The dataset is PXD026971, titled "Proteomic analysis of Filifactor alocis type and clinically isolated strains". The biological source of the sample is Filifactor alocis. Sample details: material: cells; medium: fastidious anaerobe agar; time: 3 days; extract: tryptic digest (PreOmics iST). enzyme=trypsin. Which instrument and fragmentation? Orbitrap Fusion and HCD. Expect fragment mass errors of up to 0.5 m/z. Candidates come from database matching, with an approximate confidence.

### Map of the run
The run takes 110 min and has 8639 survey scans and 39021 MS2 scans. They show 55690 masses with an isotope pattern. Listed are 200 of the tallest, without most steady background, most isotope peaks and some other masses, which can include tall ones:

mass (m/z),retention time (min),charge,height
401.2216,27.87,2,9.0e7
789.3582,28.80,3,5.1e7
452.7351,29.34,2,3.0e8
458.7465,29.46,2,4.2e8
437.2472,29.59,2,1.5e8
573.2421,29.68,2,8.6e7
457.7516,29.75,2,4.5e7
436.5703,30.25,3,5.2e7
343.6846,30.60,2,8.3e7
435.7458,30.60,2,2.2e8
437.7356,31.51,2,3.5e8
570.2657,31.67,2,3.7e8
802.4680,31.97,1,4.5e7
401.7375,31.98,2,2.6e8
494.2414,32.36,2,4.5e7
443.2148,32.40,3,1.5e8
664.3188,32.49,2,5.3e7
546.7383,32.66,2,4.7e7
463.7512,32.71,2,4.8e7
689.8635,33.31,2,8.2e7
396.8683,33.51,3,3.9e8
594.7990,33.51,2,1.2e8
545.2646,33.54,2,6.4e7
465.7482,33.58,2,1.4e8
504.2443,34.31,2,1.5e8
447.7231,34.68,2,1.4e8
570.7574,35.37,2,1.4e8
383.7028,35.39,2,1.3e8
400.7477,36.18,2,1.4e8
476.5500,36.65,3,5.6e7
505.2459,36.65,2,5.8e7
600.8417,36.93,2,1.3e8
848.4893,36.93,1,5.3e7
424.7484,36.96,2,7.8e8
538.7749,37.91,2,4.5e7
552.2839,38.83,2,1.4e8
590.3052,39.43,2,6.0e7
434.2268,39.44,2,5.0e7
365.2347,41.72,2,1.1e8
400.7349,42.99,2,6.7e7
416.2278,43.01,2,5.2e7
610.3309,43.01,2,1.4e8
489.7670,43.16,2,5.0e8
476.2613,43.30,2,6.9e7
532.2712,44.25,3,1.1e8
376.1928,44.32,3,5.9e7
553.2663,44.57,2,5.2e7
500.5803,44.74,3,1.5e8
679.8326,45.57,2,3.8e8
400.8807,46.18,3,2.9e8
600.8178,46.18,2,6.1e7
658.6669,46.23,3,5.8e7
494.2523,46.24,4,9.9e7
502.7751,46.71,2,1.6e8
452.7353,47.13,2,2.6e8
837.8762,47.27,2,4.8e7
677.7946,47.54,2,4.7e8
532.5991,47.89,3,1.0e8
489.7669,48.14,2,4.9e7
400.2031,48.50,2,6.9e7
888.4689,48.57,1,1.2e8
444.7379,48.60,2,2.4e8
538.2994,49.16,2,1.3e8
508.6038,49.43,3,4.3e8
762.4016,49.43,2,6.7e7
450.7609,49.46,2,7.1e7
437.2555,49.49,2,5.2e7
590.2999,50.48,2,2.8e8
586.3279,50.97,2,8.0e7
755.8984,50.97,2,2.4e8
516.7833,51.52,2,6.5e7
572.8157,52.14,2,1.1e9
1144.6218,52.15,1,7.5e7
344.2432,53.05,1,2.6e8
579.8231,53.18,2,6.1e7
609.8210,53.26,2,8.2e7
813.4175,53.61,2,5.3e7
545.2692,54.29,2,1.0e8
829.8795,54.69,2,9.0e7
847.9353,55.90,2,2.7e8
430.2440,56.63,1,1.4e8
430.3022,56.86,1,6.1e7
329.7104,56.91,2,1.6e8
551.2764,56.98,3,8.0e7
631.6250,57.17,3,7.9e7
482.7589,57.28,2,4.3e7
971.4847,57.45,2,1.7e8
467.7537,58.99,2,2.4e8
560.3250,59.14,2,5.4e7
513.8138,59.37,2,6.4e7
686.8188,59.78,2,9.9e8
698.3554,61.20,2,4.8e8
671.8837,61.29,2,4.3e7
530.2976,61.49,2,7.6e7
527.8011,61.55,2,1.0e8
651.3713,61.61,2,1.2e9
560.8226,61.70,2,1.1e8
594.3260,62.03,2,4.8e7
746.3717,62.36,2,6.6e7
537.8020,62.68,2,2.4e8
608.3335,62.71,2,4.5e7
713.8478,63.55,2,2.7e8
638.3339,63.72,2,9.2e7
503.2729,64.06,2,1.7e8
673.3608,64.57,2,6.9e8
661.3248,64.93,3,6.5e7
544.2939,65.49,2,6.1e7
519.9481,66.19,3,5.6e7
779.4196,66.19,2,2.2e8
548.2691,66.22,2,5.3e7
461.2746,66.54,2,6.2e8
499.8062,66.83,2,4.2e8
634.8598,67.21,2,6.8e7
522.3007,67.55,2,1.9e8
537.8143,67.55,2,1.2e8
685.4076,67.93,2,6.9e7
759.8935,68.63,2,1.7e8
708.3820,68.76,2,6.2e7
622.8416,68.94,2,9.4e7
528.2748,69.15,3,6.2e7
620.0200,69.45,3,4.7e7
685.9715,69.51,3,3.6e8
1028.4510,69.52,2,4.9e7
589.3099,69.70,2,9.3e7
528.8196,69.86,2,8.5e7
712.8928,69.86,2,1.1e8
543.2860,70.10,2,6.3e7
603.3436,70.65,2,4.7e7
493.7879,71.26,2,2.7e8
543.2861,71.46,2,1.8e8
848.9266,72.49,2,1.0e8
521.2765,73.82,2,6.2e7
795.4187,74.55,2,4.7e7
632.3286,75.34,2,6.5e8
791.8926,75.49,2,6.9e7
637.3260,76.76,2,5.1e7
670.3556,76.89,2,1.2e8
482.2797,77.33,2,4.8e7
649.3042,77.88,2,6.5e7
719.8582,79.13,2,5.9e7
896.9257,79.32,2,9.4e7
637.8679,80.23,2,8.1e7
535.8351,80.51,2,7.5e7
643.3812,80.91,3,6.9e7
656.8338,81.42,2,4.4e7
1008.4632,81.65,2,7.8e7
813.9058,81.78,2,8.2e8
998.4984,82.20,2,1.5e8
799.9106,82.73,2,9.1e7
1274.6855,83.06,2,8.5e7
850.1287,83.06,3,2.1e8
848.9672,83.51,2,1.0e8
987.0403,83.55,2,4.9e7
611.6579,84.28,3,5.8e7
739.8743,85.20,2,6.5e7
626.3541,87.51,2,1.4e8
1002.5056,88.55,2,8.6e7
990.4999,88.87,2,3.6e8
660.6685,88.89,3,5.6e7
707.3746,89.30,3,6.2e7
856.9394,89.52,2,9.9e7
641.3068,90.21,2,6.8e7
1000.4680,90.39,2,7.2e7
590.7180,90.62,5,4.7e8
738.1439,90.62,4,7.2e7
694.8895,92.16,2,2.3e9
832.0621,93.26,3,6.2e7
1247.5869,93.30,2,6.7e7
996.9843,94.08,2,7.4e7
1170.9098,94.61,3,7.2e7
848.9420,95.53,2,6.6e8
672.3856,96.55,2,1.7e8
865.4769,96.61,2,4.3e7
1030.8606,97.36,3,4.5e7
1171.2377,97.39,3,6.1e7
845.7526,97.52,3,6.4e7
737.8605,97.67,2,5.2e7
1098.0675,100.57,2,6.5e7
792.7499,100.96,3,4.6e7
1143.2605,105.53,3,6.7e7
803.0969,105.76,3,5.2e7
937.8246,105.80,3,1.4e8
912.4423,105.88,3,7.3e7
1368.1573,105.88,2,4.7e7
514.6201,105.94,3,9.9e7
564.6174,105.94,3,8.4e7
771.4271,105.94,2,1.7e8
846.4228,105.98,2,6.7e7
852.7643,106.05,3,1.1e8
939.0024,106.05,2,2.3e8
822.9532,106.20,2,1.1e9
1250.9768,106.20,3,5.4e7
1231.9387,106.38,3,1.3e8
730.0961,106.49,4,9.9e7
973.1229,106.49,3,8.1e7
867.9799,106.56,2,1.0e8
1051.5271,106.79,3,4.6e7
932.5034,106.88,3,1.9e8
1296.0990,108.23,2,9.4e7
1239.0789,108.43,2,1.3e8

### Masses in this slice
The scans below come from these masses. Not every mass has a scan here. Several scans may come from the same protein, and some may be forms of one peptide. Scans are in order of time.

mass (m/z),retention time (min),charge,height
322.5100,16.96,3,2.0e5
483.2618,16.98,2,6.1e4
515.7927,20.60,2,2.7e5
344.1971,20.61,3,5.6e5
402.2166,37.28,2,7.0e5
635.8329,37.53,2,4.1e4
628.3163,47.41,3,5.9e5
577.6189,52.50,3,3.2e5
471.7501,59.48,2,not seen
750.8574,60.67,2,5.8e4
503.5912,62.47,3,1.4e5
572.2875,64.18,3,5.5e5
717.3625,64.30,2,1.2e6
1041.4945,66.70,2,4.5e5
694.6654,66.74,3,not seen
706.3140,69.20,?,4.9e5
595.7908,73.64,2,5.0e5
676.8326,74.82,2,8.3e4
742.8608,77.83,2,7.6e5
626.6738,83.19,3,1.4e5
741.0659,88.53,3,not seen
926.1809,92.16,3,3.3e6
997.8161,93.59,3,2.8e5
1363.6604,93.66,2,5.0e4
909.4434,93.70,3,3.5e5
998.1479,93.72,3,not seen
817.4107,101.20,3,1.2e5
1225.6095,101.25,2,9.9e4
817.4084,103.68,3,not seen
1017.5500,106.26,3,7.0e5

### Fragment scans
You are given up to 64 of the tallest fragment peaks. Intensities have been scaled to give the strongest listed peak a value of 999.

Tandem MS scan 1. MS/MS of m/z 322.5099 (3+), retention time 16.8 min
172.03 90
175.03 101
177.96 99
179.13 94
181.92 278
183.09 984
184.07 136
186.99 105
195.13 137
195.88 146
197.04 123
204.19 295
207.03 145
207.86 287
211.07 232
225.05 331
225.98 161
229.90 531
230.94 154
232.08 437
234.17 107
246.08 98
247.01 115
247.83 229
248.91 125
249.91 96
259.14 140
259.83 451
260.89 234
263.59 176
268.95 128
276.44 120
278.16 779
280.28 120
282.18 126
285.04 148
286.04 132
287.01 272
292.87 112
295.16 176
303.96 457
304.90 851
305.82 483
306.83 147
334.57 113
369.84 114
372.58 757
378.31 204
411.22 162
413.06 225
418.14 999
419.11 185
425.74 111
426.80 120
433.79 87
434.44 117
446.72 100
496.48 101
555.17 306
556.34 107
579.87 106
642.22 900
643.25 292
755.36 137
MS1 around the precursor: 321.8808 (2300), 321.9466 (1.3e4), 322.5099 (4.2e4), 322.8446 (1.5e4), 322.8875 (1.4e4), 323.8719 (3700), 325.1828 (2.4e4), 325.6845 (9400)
Ions assigned:
| m/z | ion |
|---|---|
| 175.03 | y1 +R |
| 232.08 | y2 +G |
| 418.14 | y4 +GE |
| 555.17 | y5 +H |
| 278.16 | y5^2+ |
| 642.22 | y6 +S |
| 755.36 | y7 +I |
| 378.31 | y7^2+ |
| 426.80 | y8^2+ +P |
| 211.07 | b2 +IP |
| 411.22 | b4 +IS |
| 183.09 | a2 |
| 419.11 | y4 M+1 |
| 556.34 | y5 M+1 |
| 643.25 | y6 M+1 |
Best match: IPISHGEGR
Posterior probability: 0.99

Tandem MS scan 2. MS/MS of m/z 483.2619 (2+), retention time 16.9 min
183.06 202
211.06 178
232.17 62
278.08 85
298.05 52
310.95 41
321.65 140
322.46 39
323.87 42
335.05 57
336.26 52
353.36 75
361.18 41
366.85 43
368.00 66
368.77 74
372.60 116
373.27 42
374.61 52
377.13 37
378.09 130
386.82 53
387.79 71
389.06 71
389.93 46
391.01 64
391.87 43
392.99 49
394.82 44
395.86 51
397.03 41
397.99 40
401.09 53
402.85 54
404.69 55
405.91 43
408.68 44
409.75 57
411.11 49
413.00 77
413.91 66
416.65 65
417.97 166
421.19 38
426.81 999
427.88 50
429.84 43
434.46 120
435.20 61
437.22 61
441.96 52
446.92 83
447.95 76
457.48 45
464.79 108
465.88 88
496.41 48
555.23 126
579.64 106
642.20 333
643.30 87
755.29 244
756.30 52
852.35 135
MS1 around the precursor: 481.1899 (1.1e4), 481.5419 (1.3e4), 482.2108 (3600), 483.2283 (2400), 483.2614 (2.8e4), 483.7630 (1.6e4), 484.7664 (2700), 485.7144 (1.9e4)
Same neutral mass as scan 1, in a different charge state and at about the same time. Recurring here: scan 1's b4, y2, y5, y5^2+, y6, y7, y7^2+ and y8^2+.
Ions assigned:
| m/z | ion |
|---|---|
| 232.17 | y2 +GR |
| 361.18 | y3 +E |
| 555.23 | y5 +HG |
| 278.08 | y5^2+ |
| 642.20 | y6 +S |
| 321.65 | y6^2+ |
| 755.29 | y7 +I |
| 378.09 | y7^2+ |
| 852.35 | y8 +P |
| 426.81 | y8^2+ |
| 211.06 | b2 +IP |
| 411.11 | b4 +IS |
| 401.09 | y4-NH3 |
| 183.06 | a2 |
| 643.30 | y6 M+1 |
| 756.30 | y7 M+1 |
Best match: IPISHGEGR
Posterior probability: 0.99

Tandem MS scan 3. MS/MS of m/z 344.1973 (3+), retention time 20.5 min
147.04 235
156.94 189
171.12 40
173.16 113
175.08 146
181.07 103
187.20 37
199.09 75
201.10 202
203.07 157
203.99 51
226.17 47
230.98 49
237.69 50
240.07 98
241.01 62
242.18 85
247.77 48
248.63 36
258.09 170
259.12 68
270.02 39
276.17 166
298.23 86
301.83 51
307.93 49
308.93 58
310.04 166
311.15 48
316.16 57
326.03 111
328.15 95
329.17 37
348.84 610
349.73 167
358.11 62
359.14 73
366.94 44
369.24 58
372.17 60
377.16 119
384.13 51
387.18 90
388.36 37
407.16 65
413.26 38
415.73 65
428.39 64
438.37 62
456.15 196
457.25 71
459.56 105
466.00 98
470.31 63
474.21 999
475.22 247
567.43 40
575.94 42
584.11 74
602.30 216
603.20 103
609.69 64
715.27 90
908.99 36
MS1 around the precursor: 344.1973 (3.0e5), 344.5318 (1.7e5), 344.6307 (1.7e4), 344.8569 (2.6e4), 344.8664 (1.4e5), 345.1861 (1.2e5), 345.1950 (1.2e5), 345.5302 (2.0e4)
Ions assigned:
| m/z | ion |
|---|---|
| 147.04 | y1 +K |
| 276.17 | y2 +E |
| 377.16 | y3 +T |
| 474.21 | y4 +P |
| 237.69 | y4^2+ |
| 602.30 | y5 +K |
| 301.83 | y5^2+ |
| 715.27 | y6 +I |
| 358.11 | y6^2+ |
| 415.73 | y7^2+ +D |
| 459.56 | y8^2+ +S |
| 201.10 | b2 +LS |
| 316.16 | b3 +D |
| 328.15 | b6^2+ +IKP |
| 258.09 | y2-H2O |
| 359.14 | y3-H2O |
| 173.16 | a2 |
| 475.22 | y4 M+1 |
| 603.20 | y5 M+1 |
Best match: LSDIKPTEK
Posterior probability: 0.99

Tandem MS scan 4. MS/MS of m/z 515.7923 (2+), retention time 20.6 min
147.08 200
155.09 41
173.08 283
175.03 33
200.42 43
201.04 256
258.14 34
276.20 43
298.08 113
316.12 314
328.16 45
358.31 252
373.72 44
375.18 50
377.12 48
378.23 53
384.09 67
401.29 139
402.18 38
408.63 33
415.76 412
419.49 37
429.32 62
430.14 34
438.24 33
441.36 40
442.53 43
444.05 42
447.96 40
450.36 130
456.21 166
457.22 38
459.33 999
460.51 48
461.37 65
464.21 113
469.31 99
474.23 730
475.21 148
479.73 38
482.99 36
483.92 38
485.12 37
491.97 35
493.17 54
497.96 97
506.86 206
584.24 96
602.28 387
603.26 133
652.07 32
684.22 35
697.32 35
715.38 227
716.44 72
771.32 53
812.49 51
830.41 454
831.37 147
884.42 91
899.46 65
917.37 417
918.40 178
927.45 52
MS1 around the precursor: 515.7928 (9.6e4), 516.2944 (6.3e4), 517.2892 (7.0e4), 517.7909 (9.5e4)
Same neutral mass as scan 3, in a different charge state and at about the same time. Recurring here: scan 3's y2, y3, y4, y5, y6, y6^2+, y7^2+ and y8^2+.
Ions assigned:
| m/z | ion |
|---|---|
| 147.08 | y1 +K |
| 276.20 | y2 +E |
| 377.12 | y3 +T |
| 474.23 | y4 +P |
| 602.28 | y5 +K |
| 715.38 | y6 +I |
| 358.31 | y6^2+ |
| 830.41 | y7 +D |
| 415.76 | y7^2+ |
| 917.37 | y8 +S |
| 459.33 | y8^2+ |
| 201.04 | b2 +LS |
| 316.12 | b3 +D |
| 429.32 | b4 +I |
| 884.42 | b8 |
| 258.14 | y2-H2O |
| 456.21 | y4-H2O |
| 584.24 | y5-H2O |
| 697.32 | y6-H2O |
| 812.49 | y7-H2O |
| 899.46 | y8-H2O |
| 450.36 | y8-H2O^2+ |
| 298.08 | b3-H2O |
| 173.08 | a2 |
| 506.86 | parent-H2O^2+ |
| 475.21 | y4 M+1 |
| 603.26 | y5 M+1 |
| 716.44 | y6 M+1 |
| 831.37 | y7 M+1 |
| 918.40 | y8 M+1 |
Best match: LSDIKPTEK
Posterior probability: 0.99

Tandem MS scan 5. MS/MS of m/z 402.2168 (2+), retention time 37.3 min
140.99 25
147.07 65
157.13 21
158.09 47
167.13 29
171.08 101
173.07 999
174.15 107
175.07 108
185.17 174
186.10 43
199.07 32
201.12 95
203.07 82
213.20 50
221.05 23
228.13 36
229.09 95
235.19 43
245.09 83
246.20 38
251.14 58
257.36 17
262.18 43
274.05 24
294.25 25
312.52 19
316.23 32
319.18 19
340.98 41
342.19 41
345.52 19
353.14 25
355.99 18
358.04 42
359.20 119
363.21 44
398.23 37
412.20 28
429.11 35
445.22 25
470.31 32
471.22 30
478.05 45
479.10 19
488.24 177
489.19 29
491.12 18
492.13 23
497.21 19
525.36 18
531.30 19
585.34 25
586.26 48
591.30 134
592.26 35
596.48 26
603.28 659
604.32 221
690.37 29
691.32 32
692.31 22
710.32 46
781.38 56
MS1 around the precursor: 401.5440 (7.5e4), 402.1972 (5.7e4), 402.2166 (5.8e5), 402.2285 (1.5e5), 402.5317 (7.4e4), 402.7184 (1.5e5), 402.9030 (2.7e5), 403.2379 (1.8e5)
Ions assigned:
| m/z | ion |
|---|---|
| 175.07 | y1 +R |
| 359.20 | y3 +LA |
| 488.24 | y4 +E |
| 245.09 | y4^2+ |
| 603.28 | y5 +D |
| 201.12 | b2 +SI |
| 316.23 | b3 +D |
| 445.22 | b4 +E |
| 157.13 | y1-H2O |
| 158.09 | y1-NH3 |
| 228.13 | y2-H2O |
| 229.09 | y2-NH3 |
| 342.19 | y3-NH3 |
| 470.31 | y4-H2O |
| 585.34 | y5-H2O |
| 586.26 | y5-NH3 |
| 173.07 | a2 |
| 489.19 | y4 M+1 |
| 604.32 | y5 M+1 |
Best match: SIDELAR
Posterior probability: 0.99

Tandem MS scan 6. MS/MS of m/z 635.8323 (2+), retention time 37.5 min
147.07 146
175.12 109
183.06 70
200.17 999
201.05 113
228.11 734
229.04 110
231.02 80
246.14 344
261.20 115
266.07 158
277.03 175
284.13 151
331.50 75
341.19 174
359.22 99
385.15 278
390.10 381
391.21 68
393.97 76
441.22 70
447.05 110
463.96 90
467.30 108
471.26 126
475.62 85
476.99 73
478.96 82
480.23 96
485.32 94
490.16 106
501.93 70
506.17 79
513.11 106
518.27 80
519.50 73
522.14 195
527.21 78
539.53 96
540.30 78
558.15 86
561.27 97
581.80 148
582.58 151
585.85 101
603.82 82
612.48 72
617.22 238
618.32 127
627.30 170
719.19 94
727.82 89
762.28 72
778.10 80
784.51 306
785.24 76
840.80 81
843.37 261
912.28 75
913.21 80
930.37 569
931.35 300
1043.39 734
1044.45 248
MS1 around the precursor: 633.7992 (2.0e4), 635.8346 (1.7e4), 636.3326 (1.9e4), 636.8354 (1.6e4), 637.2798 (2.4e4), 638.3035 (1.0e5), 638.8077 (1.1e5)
Ions assigned:
| m/z | ion |
|---|---|
| 147.07 | y1 +K |
| 284.13 | y2 +H |
| 385.15 | y3 +T |
| 843.37 | y7 |
| 930.37 | y8 +S |
| 1043.39 | y9 +I |
| 522.14 | y9^2+ |
| 228.11 | b2 +NI |
| 341.19 | b3 +I |
| 266.07 | y2-H2O |
| 480.23 | y4-H2O |
| 912.28 | y8-H2O |
| 200.17 | a2 |
| 931.35 | y8 M+1 |
| 1044.45 | y9 M+1 |
Best match: NIISC(+57.02)NAITHK
Posterior probability: 0.99

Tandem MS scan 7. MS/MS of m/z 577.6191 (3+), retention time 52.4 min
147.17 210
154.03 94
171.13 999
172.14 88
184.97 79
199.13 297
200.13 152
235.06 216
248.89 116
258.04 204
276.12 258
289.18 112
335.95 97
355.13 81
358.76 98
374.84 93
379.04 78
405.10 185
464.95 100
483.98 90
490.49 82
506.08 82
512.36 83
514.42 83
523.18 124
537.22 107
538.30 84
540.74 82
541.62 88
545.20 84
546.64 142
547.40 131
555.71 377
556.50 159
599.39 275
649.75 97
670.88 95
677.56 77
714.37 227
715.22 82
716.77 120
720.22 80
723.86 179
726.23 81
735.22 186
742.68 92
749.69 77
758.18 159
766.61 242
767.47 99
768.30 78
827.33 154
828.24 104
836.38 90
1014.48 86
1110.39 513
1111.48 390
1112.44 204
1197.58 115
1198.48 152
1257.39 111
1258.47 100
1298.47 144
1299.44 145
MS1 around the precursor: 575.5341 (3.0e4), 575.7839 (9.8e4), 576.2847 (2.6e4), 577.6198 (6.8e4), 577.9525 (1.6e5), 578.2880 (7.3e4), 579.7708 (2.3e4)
Ions assigned:
| m/z | ion |
|---|---|
| 147.17 | y1 +K |
| 276.12 | y2 +E |
| 714.37 | y6 |
| 827.33 | y7 +L |
| 1110.39 | y9 +PW |
| 555.71 | y9^2+ |
| 1197.58 | y10 +S |
| 599.39 | y10^2+ |
| 1298.47 | y11 +T |
| 649.75 | y11^2+ |
| 199.13 | b2 +VV |
| 670.88 | b12^2+ |
| 171.13 | a2 |
| 258.04 | y2-H2O or a3 |
| 715.22 | y6 M+1 |
| 828.24 | y7 M+1 |
| 1111.48 | y9 M+1 |
| 1299.44 | y11 M+1 |
Best match: VVSM(+15.99)TSPWLSHVDEK
Posterior probability: 0.99

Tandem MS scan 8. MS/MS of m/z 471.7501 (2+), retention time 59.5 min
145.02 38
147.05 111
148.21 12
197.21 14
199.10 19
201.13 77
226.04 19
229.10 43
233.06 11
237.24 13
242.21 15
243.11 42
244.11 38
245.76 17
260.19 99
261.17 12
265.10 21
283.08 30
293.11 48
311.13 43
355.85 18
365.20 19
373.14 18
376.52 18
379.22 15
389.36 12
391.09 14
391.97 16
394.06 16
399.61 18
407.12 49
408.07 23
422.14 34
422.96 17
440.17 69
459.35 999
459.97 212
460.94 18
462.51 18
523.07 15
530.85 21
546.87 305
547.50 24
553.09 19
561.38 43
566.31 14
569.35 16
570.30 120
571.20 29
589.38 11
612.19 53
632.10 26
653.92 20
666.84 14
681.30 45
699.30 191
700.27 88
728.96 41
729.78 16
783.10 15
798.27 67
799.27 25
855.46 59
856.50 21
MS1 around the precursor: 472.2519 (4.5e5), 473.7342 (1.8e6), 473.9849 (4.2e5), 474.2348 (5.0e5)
Ions assigned:
| m/z | ion |
|---|---|
| 147.05 | y1 +K |
| 260.19 | y2 +L |
| 407.12 | y3 +F |
| 570.30 | y4 +Y |
| 699.30 | y5 +E |
| 855.46 | y7 +GV |
| 145.02 | b2 +SG |
| 244.11 | b3 +V |
| 243.11 | y2-NH3 |
| 681.30 | y5-H2O |
| 571.20 | y4 M+1 |
| 700.27 | y5 M+1 |
| 856.50 | y7 M+1 |
Best match: SGVEYFLK
Posterior probability: 0.99

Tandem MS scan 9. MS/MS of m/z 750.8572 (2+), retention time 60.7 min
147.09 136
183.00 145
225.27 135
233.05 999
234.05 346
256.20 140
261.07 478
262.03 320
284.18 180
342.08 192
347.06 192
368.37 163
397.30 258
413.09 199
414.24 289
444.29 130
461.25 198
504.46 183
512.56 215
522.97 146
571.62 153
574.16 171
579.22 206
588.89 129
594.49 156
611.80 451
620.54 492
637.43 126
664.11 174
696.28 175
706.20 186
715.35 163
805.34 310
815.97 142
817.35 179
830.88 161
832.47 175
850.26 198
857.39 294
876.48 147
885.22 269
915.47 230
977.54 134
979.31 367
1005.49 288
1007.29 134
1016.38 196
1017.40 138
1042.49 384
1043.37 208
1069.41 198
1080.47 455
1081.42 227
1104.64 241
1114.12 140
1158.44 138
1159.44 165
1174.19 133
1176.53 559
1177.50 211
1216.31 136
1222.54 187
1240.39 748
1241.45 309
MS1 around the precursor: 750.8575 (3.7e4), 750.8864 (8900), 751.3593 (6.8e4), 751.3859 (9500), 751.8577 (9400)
Ions assigned:
| m/z | ion |
|---|---|
| 147.09 | y1 +K |
| 347.06 | y3 +SL |
| 461.25 | y4 +N |
| 574.16 | y5 +L |
| 850.26 | y7 +EM(+15.99) |
| 979.31 | y8 +E |
| 1080.47 | y9 +T |
| 1240.39 | y10 +C(+57.02) |
| 620.54 | y10^2+ |
| 261.07 | b2 +FI |
| 611.80 | y10-H2O^2+ |
| 233.05 | a2 |
| 1081.42 | y9 M+1 |
Best match: FIC(+57.02)TEEM(+15.99)LNSLK
Posterior probability: 0.99

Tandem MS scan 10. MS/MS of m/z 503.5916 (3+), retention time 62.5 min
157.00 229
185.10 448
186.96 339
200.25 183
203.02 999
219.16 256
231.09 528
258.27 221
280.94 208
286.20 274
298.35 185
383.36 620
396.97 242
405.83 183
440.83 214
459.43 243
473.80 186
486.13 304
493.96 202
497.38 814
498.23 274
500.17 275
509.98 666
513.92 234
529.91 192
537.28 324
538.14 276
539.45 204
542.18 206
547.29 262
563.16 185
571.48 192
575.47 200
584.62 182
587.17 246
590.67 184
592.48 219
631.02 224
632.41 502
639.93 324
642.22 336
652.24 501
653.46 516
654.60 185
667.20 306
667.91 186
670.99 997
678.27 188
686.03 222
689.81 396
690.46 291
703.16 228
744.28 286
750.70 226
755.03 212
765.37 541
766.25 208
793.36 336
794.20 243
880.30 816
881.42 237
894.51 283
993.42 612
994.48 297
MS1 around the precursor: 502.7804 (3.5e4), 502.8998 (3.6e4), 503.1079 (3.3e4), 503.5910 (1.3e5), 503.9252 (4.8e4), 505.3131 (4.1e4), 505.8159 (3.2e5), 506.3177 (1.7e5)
Ions assigned:
| m/z | ion |
|---|---|
| 537.28 | y4 |
| 652.24 | y5 +D |
| 765.37 | y6 +I |
| 383.36 | y6^2+ |
| 880.30 | y7 +D |
| 440.83 | y7^2+ |
| 993.42 | y8 +L |
| 497.38 | y8^2+ |
| 547.29 | y9^2+ +V |
| 575.47 | y10^2+ +G |
| 639.93 | y11^2+ +E |
| 231.09 | b2 +TE |
| 744.28 | b7 |
| 667.91 | b12^2+ |
| 203.02 | a2 |
| 766.25 | y6 M+1 |
| 881.42 | y7 M+1 |
| 994.48 | y8 M+1 |
Best match: TEEGVLDIDSFKR
Posterior probability: 0.99

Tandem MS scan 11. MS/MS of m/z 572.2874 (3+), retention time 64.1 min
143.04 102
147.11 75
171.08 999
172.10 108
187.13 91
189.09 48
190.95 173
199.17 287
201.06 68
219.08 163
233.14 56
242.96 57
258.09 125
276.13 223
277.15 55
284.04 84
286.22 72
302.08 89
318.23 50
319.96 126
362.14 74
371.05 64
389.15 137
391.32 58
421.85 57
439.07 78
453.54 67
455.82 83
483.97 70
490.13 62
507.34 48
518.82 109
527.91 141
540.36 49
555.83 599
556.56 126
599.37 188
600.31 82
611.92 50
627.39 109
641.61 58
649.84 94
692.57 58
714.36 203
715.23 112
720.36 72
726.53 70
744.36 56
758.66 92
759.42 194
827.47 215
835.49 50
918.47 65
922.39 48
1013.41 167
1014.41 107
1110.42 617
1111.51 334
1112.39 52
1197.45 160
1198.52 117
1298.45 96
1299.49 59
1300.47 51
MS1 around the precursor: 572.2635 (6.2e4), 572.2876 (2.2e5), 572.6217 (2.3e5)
Relative to scan 7, this peptide measures about 16.00 Da lighter. The peaks in common include scan 7's y6, y7, y9, y9^2+, y10, y10^2+, y11 and y11^2+.
Ions assigned:
| m/z | ion |
|---|---|
| 147.11 | y1 +K |
| 276.13 | y2 +E |
| 391.32 | y3 +D |
| 627.39 | y5 +HV |
| 714.36 | y6 +S |
| 827.47 | y7 +L |
| 1013.41 | y8 +W |
| 507.34 | y8^2+ |
| 1110.42 | y9 +P |
| 555.83 | y9^2+ |
| 371.05 | y9^3+ |
| 1197.45 | y10 +S |
| 599.37 | y10^2+ |
| 1298.45 | y11 +T |
| 649.84 | y11^2+ |
| 758.66 | y13^2+ +SM |
| 199.17 | b2 +VV |
| 286.22 | b3 +S |
| 720.36 | b13^2+ |
| 171.08 | a2 |
| 389.15 | a4 |
| 258.09 | a3 or y2-H2O |
| 715.23 | y6 M+1 |
| 1014.41 | y8 M+1 |
| 1111.51 | y9 M+1 |
| 1198.52 | y10 M+1 |
| 1299.49 | y11 M+1 |
Best match: VVSMTSPWLSHVDEK
Posterior probability: 0.99

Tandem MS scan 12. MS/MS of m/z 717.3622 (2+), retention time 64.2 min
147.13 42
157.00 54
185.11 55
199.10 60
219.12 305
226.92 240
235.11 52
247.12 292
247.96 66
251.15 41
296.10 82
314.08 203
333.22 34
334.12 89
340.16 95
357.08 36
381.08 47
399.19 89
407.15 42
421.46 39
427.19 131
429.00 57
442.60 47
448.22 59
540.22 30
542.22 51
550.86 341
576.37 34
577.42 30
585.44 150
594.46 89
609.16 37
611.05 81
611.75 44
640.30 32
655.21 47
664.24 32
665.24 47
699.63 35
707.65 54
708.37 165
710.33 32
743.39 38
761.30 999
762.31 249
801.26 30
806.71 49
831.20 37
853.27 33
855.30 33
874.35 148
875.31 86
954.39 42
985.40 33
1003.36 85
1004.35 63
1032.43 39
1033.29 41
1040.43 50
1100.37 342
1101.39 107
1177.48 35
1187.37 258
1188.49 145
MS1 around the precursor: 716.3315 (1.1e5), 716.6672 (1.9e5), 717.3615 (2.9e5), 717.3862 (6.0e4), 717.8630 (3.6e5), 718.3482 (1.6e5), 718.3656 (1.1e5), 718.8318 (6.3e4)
Ions assigned:
| m/z | ion |
|---|---|
| 147.13 | y1 +K |
| 333.22 | y3 +SV |
| 448.22 | y4 +D |
| 664.24 | y6 +TD |
| 761.30 | y7 +P |
| 381.08 | y7^2+ |
| 874.35 | y8 +I |
| 1003.36 | y9 +E |
| 1100.37 | y10 +P |
| 550.86 | y10^2+ |
| 1187.37 | y11 +S |
| 594.46 | y11^2+ |
| 247.12 | b2 +VF |
| 334.12 | b3 +S |
| 1188.49 | b11 |
| 985.40 | y9-H2O |
| 585.44 | y11-H2O^2+ |
| 542.22 | b5-H2O |
| 655.21 | b6-H2O |
| 853.27 | b8-H2O |
| 219.12 | a2 |
| 708.37 | parent-H2O^2+ |
| 762.31 | y7 M+1 |
| 875.31 | y8 M+1 |
| 1004.35 | y9 M+1 |
Best match: VFSPEIPTDDSVK
Posterior probability: 0.99

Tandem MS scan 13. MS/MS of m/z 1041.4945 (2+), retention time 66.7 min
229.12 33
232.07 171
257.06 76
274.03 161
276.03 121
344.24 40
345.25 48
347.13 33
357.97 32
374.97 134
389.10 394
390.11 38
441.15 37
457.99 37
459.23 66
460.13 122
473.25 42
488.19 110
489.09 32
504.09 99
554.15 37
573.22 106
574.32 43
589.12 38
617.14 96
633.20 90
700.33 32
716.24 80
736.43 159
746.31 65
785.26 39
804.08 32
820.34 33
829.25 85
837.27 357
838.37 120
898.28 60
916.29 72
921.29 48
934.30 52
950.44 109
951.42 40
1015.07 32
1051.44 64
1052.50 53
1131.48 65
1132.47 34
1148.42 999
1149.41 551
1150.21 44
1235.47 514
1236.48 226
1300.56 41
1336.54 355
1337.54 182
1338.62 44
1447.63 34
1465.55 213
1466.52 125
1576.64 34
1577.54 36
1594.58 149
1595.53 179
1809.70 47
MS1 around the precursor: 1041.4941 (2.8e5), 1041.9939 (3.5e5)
Ions assigned:
| m/z | ion |
|---|---|
| 232.07 | y2 +GR |
| 345.25 | y3 +I |
| 459.23 | y4 +N |
| 573.22 | y5 +N |
| 736.43 | y6 +Y |
| 837.27 | y7 +T |
| 950.44 | y8 +L |
| 1051.44 | y9 +T |
| 1148.42 | y10 +P |
| 1235.47 | y11 +S |
| 1336.54 | y12 +T |
| 1465.55 | y13 +E |
| 1594.58 | y14 +E |
| 274.03 | b2 +IC(+57.02) |
| 389.10 | b3 +D |
| 488.19 | b4 +V |
| 617.14 | b5 +E |
| 746.31 | b6 +E |
| 934.30 | b8 +TS |
| 441.15 | y4-H2O |
| 820.34 | y7-NH3 |
| 1131.48 | y10-NH3 |
| 1447.63 | y13-H2O |
| 1576.64 | y14-H2O |
| 1577.54 | y14-NH3 |
| 829.25 | b7-H2O |
| 916.29 | b8-H2O |
| 460.13 | a4 |
| 589.12 | a5 |
| 1595.53 | a14 |
| 390.11 | b3 M+1 |
| 489.09 | b4 M+1 |
| 574.32 | y5 M+1 |
| 838.37 | y7 M+1 |
| 951.42 | y8 M+1 |
| 1052.50 | y9 M+1 |
| 1149.41 | y10 M+1 |
| 1236.48 | y11 M+1 |
| 1337.54 | y12 M+1 |
| 1466.52 | y13 M+1 |
Best match: IC(+57.02)DVEETSPTLTYNNIGR
Posterior probability: 0.99

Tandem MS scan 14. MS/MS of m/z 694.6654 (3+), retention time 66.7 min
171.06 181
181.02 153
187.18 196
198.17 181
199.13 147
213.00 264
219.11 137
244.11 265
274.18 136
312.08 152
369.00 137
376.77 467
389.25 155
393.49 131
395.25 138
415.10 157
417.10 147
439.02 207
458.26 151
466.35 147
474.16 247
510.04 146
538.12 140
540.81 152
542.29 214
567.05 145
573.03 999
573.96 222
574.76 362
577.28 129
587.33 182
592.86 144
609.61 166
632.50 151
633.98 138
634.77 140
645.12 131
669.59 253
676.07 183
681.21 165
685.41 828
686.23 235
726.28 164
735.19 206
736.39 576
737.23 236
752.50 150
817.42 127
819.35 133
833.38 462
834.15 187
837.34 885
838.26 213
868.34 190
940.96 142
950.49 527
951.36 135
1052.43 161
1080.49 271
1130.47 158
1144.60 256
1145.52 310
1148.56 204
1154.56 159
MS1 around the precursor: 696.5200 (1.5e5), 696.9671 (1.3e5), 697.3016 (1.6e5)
Same neutral mass as scan 13, in a different charge state and at about the same time. Shared peaks include that scan's b2, b3, y6, y7, y8 and y10.
Ions assigned:
| m/z | ion |
|---|---|
| 736.39 | y6 |
| 837.34 | y7 +T |
| 950.49 | y8 +L |
| 1148.56 | y10 +PT |
| 574.76 | y10^2+ |
| 274.18 | b2 +IC(+57.02) |
| 389.25 | b3 +D |
| 567.05 | b10^2+ |
| 819.35 | y7-H2O or a7 |
| 737.23 | y6 M+1 |
| 838.26 | y7 M+1 |
| 951.36 | y8 M+1 |
Best match: IC(+57.02)DVEETSPTLTYNNIGR
Posterior probability: 0.90

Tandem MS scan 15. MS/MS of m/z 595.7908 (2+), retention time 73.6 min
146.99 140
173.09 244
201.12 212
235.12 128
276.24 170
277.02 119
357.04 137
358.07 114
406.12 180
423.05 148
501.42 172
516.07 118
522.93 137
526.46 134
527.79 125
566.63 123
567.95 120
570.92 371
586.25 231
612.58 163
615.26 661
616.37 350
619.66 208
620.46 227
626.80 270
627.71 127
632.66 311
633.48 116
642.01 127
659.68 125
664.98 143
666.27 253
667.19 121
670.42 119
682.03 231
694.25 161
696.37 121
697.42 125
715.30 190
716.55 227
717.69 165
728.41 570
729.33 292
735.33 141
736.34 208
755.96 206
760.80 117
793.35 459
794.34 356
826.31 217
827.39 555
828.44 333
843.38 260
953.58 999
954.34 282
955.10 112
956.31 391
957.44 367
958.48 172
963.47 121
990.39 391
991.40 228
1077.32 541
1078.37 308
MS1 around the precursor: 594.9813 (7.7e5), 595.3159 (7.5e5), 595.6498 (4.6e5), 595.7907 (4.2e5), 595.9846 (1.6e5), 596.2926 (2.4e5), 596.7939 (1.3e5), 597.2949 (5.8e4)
Ions assigned:
| m/z | ion |
|---|---|
| 146.99 | y1 +K |
| 276.24 | y2 +E |
| 423.05 | y3 +F |
| 586.25 | y4 +Y |
| 715.30 | y5 +E |
| 843.38 | y6 +Q |
| 990.39 | y7 +F |
| 1077.32 | y8 +S |
| 201.12 | b2 +LS |
| 406.12 | y3-NH3 |
| 826.31 | y6-NH3 |
| 173.09 | a2 |
| 991.40 | y7 M+1 |
| 1078.37 | y8 M+1 |
Best match: LSFQEYFEK
Posterior probability: 0.99

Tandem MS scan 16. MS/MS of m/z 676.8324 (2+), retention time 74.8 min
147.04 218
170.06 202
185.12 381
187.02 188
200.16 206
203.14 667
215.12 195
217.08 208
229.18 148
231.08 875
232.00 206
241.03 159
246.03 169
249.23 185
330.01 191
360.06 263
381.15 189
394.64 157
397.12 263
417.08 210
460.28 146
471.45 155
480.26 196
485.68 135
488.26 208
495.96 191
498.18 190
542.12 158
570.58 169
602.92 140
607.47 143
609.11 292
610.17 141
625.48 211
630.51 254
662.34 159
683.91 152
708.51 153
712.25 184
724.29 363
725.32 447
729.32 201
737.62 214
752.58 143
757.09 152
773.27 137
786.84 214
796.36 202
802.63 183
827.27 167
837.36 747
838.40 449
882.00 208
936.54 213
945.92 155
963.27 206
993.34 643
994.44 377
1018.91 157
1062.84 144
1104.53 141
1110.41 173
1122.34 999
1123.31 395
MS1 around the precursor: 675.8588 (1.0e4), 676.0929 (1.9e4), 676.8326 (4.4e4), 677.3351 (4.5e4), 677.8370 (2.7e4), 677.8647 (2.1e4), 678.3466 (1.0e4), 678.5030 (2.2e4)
Relative to scan 10, this peptide measures about 156.10 Da lighter. Shared peaks include scan 10's b2. Moved by the same mass: scan 10's y4 to 381.15 (y3 here), y6 to 609.11 (y5 here), y7 to 724.29 (y6 here), y8 to 837.36 (y7 here).
Ions assigned:
| m/z | ion |
|---|---|
| 147.04 | y1 +K |
| 381.15 | y3 +SF |
| 609.11 | y5 +ID |
| 724.29 | y6 +D |
| 837.36 | y7 +L |
| 936.54 | y8 +V |
| 993.34 | y9 +G |
| 1122.34 | y10 +E |
| 231.08 | b2 +TE |
| 360.06 | b3 +E |
| 417.08 | b4 +G |
| 1104.53 | y10-H2O |
| 498.18 | b5-H2O |
| 203.14 | a2 |
| 488.26 | a5 or y9-H2O^2+ |
| 610.17 | y5 M+1 |
| 838.40 | y7 M+1 |
| 994.44 | y9 M+1 |
| 1123.31 | y10 M+1 |
Best match: TEEGVLDIDSFK
Posterior probability: 0.99

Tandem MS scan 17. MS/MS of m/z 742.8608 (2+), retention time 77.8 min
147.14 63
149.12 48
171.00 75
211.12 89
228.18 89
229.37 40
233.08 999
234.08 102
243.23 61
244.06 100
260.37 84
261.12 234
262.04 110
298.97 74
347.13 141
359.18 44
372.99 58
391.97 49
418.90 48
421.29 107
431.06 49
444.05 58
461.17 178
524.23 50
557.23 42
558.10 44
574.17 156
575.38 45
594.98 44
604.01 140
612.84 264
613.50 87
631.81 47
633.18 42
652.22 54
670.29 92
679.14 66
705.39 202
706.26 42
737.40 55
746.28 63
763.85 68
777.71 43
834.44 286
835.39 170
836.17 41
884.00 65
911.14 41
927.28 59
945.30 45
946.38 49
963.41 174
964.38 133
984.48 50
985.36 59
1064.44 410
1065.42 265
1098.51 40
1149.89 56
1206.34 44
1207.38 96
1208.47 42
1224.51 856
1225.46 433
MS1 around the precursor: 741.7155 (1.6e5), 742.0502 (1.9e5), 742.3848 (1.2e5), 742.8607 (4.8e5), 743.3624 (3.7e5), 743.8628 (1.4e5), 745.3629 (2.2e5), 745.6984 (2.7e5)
Relative to scan 9, this peptide measures about 15.99 Da lighter. Shared peaks include that scan's b2, y1, y3, y4 and y5. Shifted by that mass, divided by the ion's charge: that scan's y7 to 834.44, y8 to 963.41, y9 to 1064.44, y10 to 1224.51, y10^2+ to 612.84.
Ions assigned:
| m/z | ion |
|---|---|
| 147.14 | y1 +K |
| 347.13 | y3 +SL |
| 461.17 | y4 +N |
| 574.17 | y5 +L |
| 705.39 | y6 +M |
| 834.44 | y7 +E |
| 963.41 | y8 +E |
| 1064.44 | y9 +T |
| 1224.51 | y10 +C(+57.02) |
| 612.84 | y10^2+ |
| 261.12 | b2 +FI |
| 421.29 | b3 +C(+57.02) |
| 557.23 | y5-NH3 |
| 946.38 | y8-NH3 |
| 244.06 | b2-NH3 |
| 633.18 | b5-H2O |
| 233.08 | a2 |
| 1207.38 | b10-H2O or y10-NH3 |
| 706.26 | y6 M+1 |
| 835.39 | y7 M+1 |
| 964.38 | y8 M+1 |
| 1065.42 | y9 M+1 |
Best match: FIC(+57.02)TEEMLNSLK
Posterior probability: 0.99

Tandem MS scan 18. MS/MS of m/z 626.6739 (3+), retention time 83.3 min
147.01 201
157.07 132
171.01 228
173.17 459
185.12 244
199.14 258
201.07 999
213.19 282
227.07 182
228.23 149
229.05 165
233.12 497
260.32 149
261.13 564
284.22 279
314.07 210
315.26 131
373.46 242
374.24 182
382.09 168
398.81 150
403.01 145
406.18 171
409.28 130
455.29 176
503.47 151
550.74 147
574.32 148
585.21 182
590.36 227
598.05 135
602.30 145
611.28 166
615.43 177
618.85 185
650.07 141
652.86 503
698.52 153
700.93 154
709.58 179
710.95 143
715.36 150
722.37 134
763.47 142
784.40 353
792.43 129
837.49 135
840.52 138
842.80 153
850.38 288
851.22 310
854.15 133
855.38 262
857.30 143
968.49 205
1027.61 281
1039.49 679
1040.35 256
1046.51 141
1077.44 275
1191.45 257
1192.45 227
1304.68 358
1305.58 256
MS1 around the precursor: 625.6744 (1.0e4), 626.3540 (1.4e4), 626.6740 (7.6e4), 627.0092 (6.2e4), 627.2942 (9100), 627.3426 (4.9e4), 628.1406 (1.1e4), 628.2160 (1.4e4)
Ions assigned:
| m/z | ion |
|---|---|
| 147.01 | y1 +K |
| 406.18 | y3 +MK |
| 261.13 | y4^2+ +D |
| 650.07 | y5 +E |
| 763.47 | y6 +I |
| 382.09 | y6^2+ |
| 850.38 | y7 +S |
| 1077.44 | y9 +NL |
| 1191.45 | y10 +N |
| 1304.68 | y11 +L |
| 652.86 | y11^2+ |
| 709.58 | y12^2+ +I |
| 201.07 | b2 +AE |
| 314.07 | b3 +I |
| 574.32 | b5 +FI |
| 784.40 | b7-NH3 |
| 173.17 | a2 |
| 1192.45 | y10 M+1 |
| 1305.58 | y11 M+1 |
Best match: AEIFILNNLSIEDMKK
Posterior probability: 0.99

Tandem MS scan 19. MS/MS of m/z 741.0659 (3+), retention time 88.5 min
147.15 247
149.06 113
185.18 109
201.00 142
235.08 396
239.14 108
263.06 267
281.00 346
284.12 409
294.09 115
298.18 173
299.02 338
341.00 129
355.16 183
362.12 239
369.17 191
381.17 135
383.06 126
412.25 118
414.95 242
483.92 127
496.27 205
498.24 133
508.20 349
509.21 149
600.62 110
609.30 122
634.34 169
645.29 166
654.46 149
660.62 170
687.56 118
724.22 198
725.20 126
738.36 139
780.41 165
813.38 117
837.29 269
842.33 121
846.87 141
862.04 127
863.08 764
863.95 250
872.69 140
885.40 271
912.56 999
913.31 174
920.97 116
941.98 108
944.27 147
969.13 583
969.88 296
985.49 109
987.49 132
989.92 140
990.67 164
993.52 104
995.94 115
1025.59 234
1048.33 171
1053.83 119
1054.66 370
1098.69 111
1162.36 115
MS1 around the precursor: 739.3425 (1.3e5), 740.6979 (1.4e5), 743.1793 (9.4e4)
Ions assigned:
| m/z | ion |
|---|---|
| 147.15 | y1 +K |
| 294.09 | y2 +F |
| 381.17 | y3 +S |
| 609.30 | y5 +ID |
| 724.22 | y6 +D |
| 837.29 | y7 +L |
| 993.52 | y9 +GV |
| 912.56 | y16^2+ |
| 969.13 | y17^2+ +L |
| 1025.59 | y18^2+ +L |
| 1053.83 | y19^2+ +G |
| 284.12 | b3 +LGL |
| 1098.69 | b10 |
| 496.27 | y4 or b5 |
| 863.08 | y15^2+ or b16^2+ |
Best match: LGLLVTDRTEEGVLDIDSFK at M+1
Posterior probability: 0.99

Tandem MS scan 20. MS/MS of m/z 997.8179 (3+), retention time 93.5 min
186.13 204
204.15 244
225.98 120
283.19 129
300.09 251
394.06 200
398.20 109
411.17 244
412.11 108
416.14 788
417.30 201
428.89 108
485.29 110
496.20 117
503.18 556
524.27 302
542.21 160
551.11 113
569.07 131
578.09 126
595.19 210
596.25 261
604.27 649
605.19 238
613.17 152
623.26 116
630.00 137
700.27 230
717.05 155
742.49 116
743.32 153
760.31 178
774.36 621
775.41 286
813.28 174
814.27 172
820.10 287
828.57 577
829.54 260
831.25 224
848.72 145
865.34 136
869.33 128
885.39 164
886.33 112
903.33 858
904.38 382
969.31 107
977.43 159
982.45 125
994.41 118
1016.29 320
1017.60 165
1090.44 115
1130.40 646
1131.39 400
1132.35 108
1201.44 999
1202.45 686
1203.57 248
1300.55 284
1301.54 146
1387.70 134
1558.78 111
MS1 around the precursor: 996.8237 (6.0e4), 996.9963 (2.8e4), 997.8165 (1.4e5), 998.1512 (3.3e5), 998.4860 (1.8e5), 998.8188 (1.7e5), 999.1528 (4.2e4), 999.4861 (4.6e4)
Ions assigned:
| m/z | ion |
|---|---|
| 204.15 | y2 +GK |
| 416.14 | y4 +PD |
| 503.18 | y5 +S |
| 604.27 | y6 +T |
| 903.33 | y9 +EGI |
| 1016.29 | y10 +I |
| 1130.40 | y11 +N |
| 1201.44 | y12 +A |
| 1300.55 | y13 +V |
| 1387.70 | y14 +S |
| 1558.78 | y16 +NG |
| 828.57 | y17^2+ +P |
| 428.89 | b4 |
| 542.21 | b5 +I |
| 613.17 | b6 +A |
| 760.31 | b7 +F |
| 831.25 | b8 +A |
| 994.41 | b9 +Y |
| 398.20 | y4-H2O |
| 700.27 | y7-NH3 |
| 225.98 | b2-H2O |
| 411.17 | b4-H2O |
| 524.27 | b5-H2O |
| 595.19 | b6-H2O |
| 596.25 | b6-NH3 |
| 743.32 | b7-NH3 |
| 813.28 | b8-H2O |
| 977.43 | b9-NH3 |
| 1090.44 | b10-NH3 |
| 774.36 | y8 or b14^2+ |
| 885.39 | y18^2+ or y9-H2O |
| 417.30 | y4 M+1 |
| 605.19 | y6 M+1 |
| 904.38 | y9 M+1 |
| 1131.39 | y11 M+1 |
| 1202.45 | y12 M+1 |
| 1301.54 | y13 M+1 |
Best match: ENGQIAFAYLDNPNGSVANIEGITSPDGK
Posterior probability: 0.99

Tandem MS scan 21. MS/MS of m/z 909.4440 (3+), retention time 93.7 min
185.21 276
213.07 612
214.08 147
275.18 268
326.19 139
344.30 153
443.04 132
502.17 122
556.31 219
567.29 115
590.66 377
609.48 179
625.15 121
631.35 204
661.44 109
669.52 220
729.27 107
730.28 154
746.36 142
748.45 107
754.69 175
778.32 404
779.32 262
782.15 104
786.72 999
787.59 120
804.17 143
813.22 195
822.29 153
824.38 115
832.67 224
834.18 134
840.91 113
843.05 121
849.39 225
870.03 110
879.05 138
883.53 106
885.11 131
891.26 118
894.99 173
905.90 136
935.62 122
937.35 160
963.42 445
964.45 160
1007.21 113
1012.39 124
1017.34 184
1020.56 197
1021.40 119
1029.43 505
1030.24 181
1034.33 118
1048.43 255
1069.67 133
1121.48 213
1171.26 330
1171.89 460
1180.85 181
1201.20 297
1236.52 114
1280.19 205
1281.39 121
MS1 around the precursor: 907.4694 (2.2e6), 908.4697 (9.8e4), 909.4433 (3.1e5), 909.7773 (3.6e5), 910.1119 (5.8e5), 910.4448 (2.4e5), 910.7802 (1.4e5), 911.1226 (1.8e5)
Ions assigned:
| m/z | ion |
|---|---|
| 275.18 | y3 +GAK |
| 502.17 | y5 +QV |
| 631.35 | y6 +E |
| 778.32 | y7 +F |
| 849.39 | y8 +A |
| 963.42 | y9 +N |
| 1034.33 | y10 +A |
| 1121.48 | y11 +S |
| 1236.52 | y12 +D |
| 1029.43 | y19^2+ |
| 1201.20 | y22^2+ +PVF |
| 213.07 | b2 +VI |
| 326.19 | b3 +I |
| 669.52 | b6 +PVF |
| 1048.43 | b19^2+ |
| 748.45 | b7-H2O |
| 1020.56 | b10-H2O or y19-H2O^2+ |
| 779.32 | y7 M+1 |
| 964.45 | y9 M+1 |
Best match: VIIPVFPGTNC(+57.02)EYDSANAFEQVGAK
Posterior probability: 0.99

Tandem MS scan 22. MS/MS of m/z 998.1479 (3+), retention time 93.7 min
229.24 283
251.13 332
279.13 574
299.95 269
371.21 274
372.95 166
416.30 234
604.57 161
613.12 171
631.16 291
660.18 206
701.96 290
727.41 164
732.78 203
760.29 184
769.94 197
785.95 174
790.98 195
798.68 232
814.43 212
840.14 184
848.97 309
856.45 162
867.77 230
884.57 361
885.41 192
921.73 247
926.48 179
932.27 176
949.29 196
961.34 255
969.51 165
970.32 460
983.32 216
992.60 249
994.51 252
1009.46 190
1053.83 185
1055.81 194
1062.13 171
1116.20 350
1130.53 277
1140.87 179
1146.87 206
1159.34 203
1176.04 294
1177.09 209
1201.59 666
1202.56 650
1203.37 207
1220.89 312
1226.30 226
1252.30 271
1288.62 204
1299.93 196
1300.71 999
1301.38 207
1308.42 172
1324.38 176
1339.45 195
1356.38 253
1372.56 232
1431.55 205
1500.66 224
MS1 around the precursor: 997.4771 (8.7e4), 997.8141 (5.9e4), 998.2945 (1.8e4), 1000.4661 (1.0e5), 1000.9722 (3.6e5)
Ions assigned:
| m/z | ion |
|---|---|
| 416.30 | y4 |
| 1130.53 | y11 |
| 1201.59 | y12 +A |
| 1300.71 | y13 +V |
| 1226.30 | y24^2+ |
| 760.29 | b7 |
| 994.51 | b9 +AY |
| 932.27 | b18^2+ |
| 814.43 | b8-NH3 |
Best match: ENGQIAFAYLDNPN(+0.98)GSVANIEGITSPDGK
Posterior probability: 0.30
Could also be: ENGQIAFAYLDNPNGSVANIEGITSPDGK at M+1 (confidence 0.15); ENGQIAFAYLDN(+0.98)PNGSVANIEGITSPDGK (confidence 0.05)
Either deamidation, or the instrument picked a heavier isotope.

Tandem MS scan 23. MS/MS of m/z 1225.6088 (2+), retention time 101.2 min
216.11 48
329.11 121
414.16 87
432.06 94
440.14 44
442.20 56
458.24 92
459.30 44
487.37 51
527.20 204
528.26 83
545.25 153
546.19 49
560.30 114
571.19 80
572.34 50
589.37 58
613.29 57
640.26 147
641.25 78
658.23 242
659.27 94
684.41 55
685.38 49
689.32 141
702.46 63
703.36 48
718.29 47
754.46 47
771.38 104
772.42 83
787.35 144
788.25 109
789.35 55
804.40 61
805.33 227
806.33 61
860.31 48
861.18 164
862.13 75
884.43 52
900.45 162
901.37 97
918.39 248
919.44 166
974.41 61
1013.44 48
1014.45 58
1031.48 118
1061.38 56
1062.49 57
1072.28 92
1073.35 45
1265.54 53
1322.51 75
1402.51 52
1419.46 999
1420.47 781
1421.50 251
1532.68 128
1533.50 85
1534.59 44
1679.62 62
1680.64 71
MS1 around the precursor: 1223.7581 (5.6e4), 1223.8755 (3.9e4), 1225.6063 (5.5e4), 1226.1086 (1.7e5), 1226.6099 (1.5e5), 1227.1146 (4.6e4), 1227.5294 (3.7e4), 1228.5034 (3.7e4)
Ions assigned:
| m/z | ion |
|---|---|
| 560.30 | y6 |
| 689.32 | y7 +E |
| 804.40 | y8 +D |
| 861.18 | y9 +G |
| 974.41 | y10 +L |
| 1061.38 | y11 +S |
| 1265.54 | y13 +GF |
| 1322.51 | y14 +G |
| 1419.46 | y15 +P |
| 1532.68 | y16 +I |
| 1679.62 | y17 +F |
| 545.25 | b5 |
| 658.23 | b6 +I |
| 771.38 | b7 +L |
| 918.39 | b8 +F |
| 1031.48 | b9 +I |
| 787.35 | y8-NH3 |
| 1402.51 | y15-NH3 |
| 527.20 | b5-H2O |
| 640.26 | b6-H2O |
| 754.46 | b7-NH3 |
| 900.45 | b8-H2O |
| 1013.44 | b9-H2O |
| 1014.45 | b9-NH3 |
| 546.19 | b5 M+1 |
| 659.27 | b6 M+1 |
| 862.13 | y9 M+1 |
| 919.44 | b8 M+1 |
| 1420.47 | y15 M+1 |
| 1533.50 | y16 M+1 |
| 1680.64 | y17 M+1 |
Best match: ISESQILFIPGGFSLGDEPDGSGK
Posterior probability: 0.98

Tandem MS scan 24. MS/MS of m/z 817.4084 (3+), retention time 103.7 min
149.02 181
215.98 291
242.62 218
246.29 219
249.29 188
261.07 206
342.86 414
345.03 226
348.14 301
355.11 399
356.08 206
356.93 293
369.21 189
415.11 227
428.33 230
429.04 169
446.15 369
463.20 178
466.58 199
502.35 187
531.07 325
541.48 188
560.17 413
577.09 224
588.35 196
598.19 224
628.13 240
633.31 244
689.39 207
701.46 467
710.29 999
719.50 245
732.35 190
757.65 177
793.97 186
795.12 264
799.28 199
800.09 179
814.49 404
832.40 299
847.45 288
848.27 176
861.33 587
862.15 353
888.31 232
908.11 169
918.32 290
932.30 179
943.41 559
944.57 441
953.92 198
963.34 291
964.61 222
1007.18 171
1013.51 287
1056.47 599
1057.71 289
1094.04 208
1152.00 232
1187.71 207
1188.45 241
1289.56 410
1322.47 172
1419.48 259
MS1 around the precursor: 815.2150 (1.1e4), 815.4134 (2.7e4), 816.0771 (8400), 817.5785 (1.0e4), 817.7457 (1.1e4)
The same neutral mass as scan 23, in a different charge state, but 2 min later. The peaks in common include that scan's b8, y6, y9, y14 and y15.
Ions assigned:
| m/z | ion |
|---|---|
| 348.14 | y4 |
| 463.20 | y5 +D |
| 560.17 | y6 +P |
| 345.03 | y7^2+ +E |
| 861.33 | y9 +GD |
| 531.07 | y11^2+ +SL |
| 633.31 | y13^2+ +GF |
| 1322.47 | y14 +G |
| 1419.48 | y15 +P |
| 710.29 | y15^2+ |
| 953.92 | y19^2+ |
| 918.32 | b8 |
| 446.15 | y5-NH3 |
| 1013.51 | b9-H2O |
| 862.15 | y9 M+1 |
Best match: ISESQILFIPGGFSLGDEPDGSGK
Posterior probability: 0.90

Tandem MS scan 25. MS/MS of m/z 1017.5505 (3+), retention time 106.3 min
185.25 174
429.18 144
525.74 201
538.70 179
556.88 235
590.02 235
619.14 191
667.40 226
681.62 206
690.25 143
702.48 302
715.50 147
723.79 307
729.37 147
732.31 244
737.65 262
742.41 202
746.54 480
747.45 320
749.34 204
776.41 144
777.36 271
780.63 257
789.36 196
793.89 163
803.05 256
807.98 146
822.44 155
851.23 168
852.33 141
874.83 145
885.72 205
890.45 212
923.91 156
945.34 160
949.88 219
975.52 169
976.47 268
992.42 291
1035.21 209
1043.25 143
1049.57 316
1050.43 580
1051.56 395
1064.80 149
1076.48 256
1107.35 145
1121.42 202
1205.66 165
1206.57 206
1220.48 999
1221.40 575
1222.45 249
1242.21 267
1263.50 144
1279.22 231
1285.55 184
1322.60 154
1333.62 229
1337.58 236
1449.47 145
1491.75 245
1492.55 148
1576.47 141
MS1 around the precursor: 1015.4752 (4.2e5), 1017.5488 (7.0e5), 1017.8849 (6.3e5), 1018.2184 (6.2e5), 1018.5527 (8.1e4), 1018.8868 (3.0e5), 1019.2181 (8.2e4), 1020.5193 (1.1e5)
Ions assigned:
| m/z | ion |
|---|---|
| 776.41 | y7 |
| 890.45 | y8 +N |
| 1050.43 | y9 +C(+57.02) |
| 525.74 | y9^2+ |
| 1220.48 | y11 +GI |
| 1333.62 | y12 +L |
| 667.40 | y12^2+ |
| 723.79 | y13^2+ +I |
| 780.63 | y14^2+ +L |
| 923.91 | y17^2+ +NDG |
| 749.34 | b7 |
| 975.52 | b9 +LL |
| 1076.48 | b10 +T |
| 538.70 | b10^2+ |
| 1205.66 | b11 +E |
| 1491.75 | b14 +NDG |
| 746.54 | b14^2+ |
| 803.05 | b15^2+ +L |
| 732.31 | b7-NH3 |
| 793.89 | b15-H2O^2+ |
| 992.42 | b19-NH3^2+ or b19-H2O^2+ |
| 1051.56 | y9 M+1 |
| 1221.40 | y11 M+1 |
| 1492.55 | b14 M+1 |
Best match: IAEAINHLLTENDGLILGIC(+57.02)NGFQALIK
Posterior probability: 0.90

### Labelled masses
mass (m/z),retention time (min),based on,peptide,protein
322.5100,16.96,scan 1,IPISHGEGR,purD
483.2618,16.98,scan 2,IPISHGEGR,purD
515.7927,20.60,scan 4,LSDIKPTEK,purD
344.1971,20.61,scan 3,LSDIKPTEK,purD
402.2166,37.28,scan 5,SIDELAR,purD
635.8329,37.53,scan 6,NIISC(+57.02)NAITHK,purD
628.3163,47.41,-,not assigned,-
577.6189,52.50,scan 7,VVSM(+15.99)TSPWLSHVDEK,purD
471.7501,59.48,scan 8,SGVEYFLK,purD
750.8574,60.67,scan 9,FIC(+57.02)TEEM(+15.99)LNSLK,purD
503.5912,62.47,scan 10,TEEGVLDIDSFKR,purD
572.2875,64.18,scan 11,VVSMTSPWLSHVDEK,purD
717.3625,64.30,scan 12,VFSPEIPTDDSVK,purD
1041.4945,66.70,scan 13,IC(+57.02)DVEETSPTLTYNNIGR,purD
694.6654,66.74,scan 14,IC(+57.02)DVEETSPTLTYNNIGR,purD
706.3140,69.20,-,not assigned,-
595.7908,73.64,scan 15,LSFQEYFEK,purD
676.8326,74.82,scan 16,TEEGVLDIDSFK,purD
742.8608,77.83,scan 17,FIC(+57.02)TEEMLNSLK,purD
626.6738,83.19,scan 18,AEIFILNNLSIEDMKK,purD
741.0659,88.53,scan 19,LGLLVTDRTEEGVLDIDSFK at M+1,purD
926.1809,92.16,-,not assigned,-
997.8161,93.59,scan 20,ENGQIAFAYLDNPNGSVANIEGITSPDGK,purD
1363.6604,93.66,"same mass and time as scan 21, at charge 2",VIIPVFPGTNC(+57.02)EYDSANAFEQVGAK,purD
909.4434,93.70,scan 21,VIIPVFPGTNC(+57.02)EYDSANAFEQVGAK,purD
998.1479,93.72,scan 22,ENGQIAFAYLDNPN(+0.98)GSVANIEGITSPDGK (only a guess),"purD, if the peptide is right"
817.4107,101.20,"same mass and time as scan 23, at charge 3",ISESQILFIPGGFSLGDEPDGSGK,purD
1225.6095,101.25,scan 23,ISESQILFIPGGFSLGDEPDGSGK,purD
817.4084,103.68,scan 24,ISESQILFIPGGFSLGDEPDGSGK,purD
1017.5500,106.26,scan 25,IAEAINHLLTENDGLILGIC(+57.02)NGFQALIK,purD

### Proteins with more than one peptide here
- Scans 1, 2, 3, 4, 5, 6, 7, 8, 9, 10, 11, 12, 13, 14, 15, 16, 17, 18, 19, 20, 21, 23, 24 and 25: 18 peptides of Phosphoribosylamine--glycine ligase (purD, D6GSD6). These scans cover residues 1160-1168, 1241-1261, 1274-1284, 1365-1386, 1400-1447, 1449-1472, 1483-1510, 1519-1536, 1546-1560, 1565-1614 and 1644-1651 of its 1651 residues. Scan 22 may belong here too.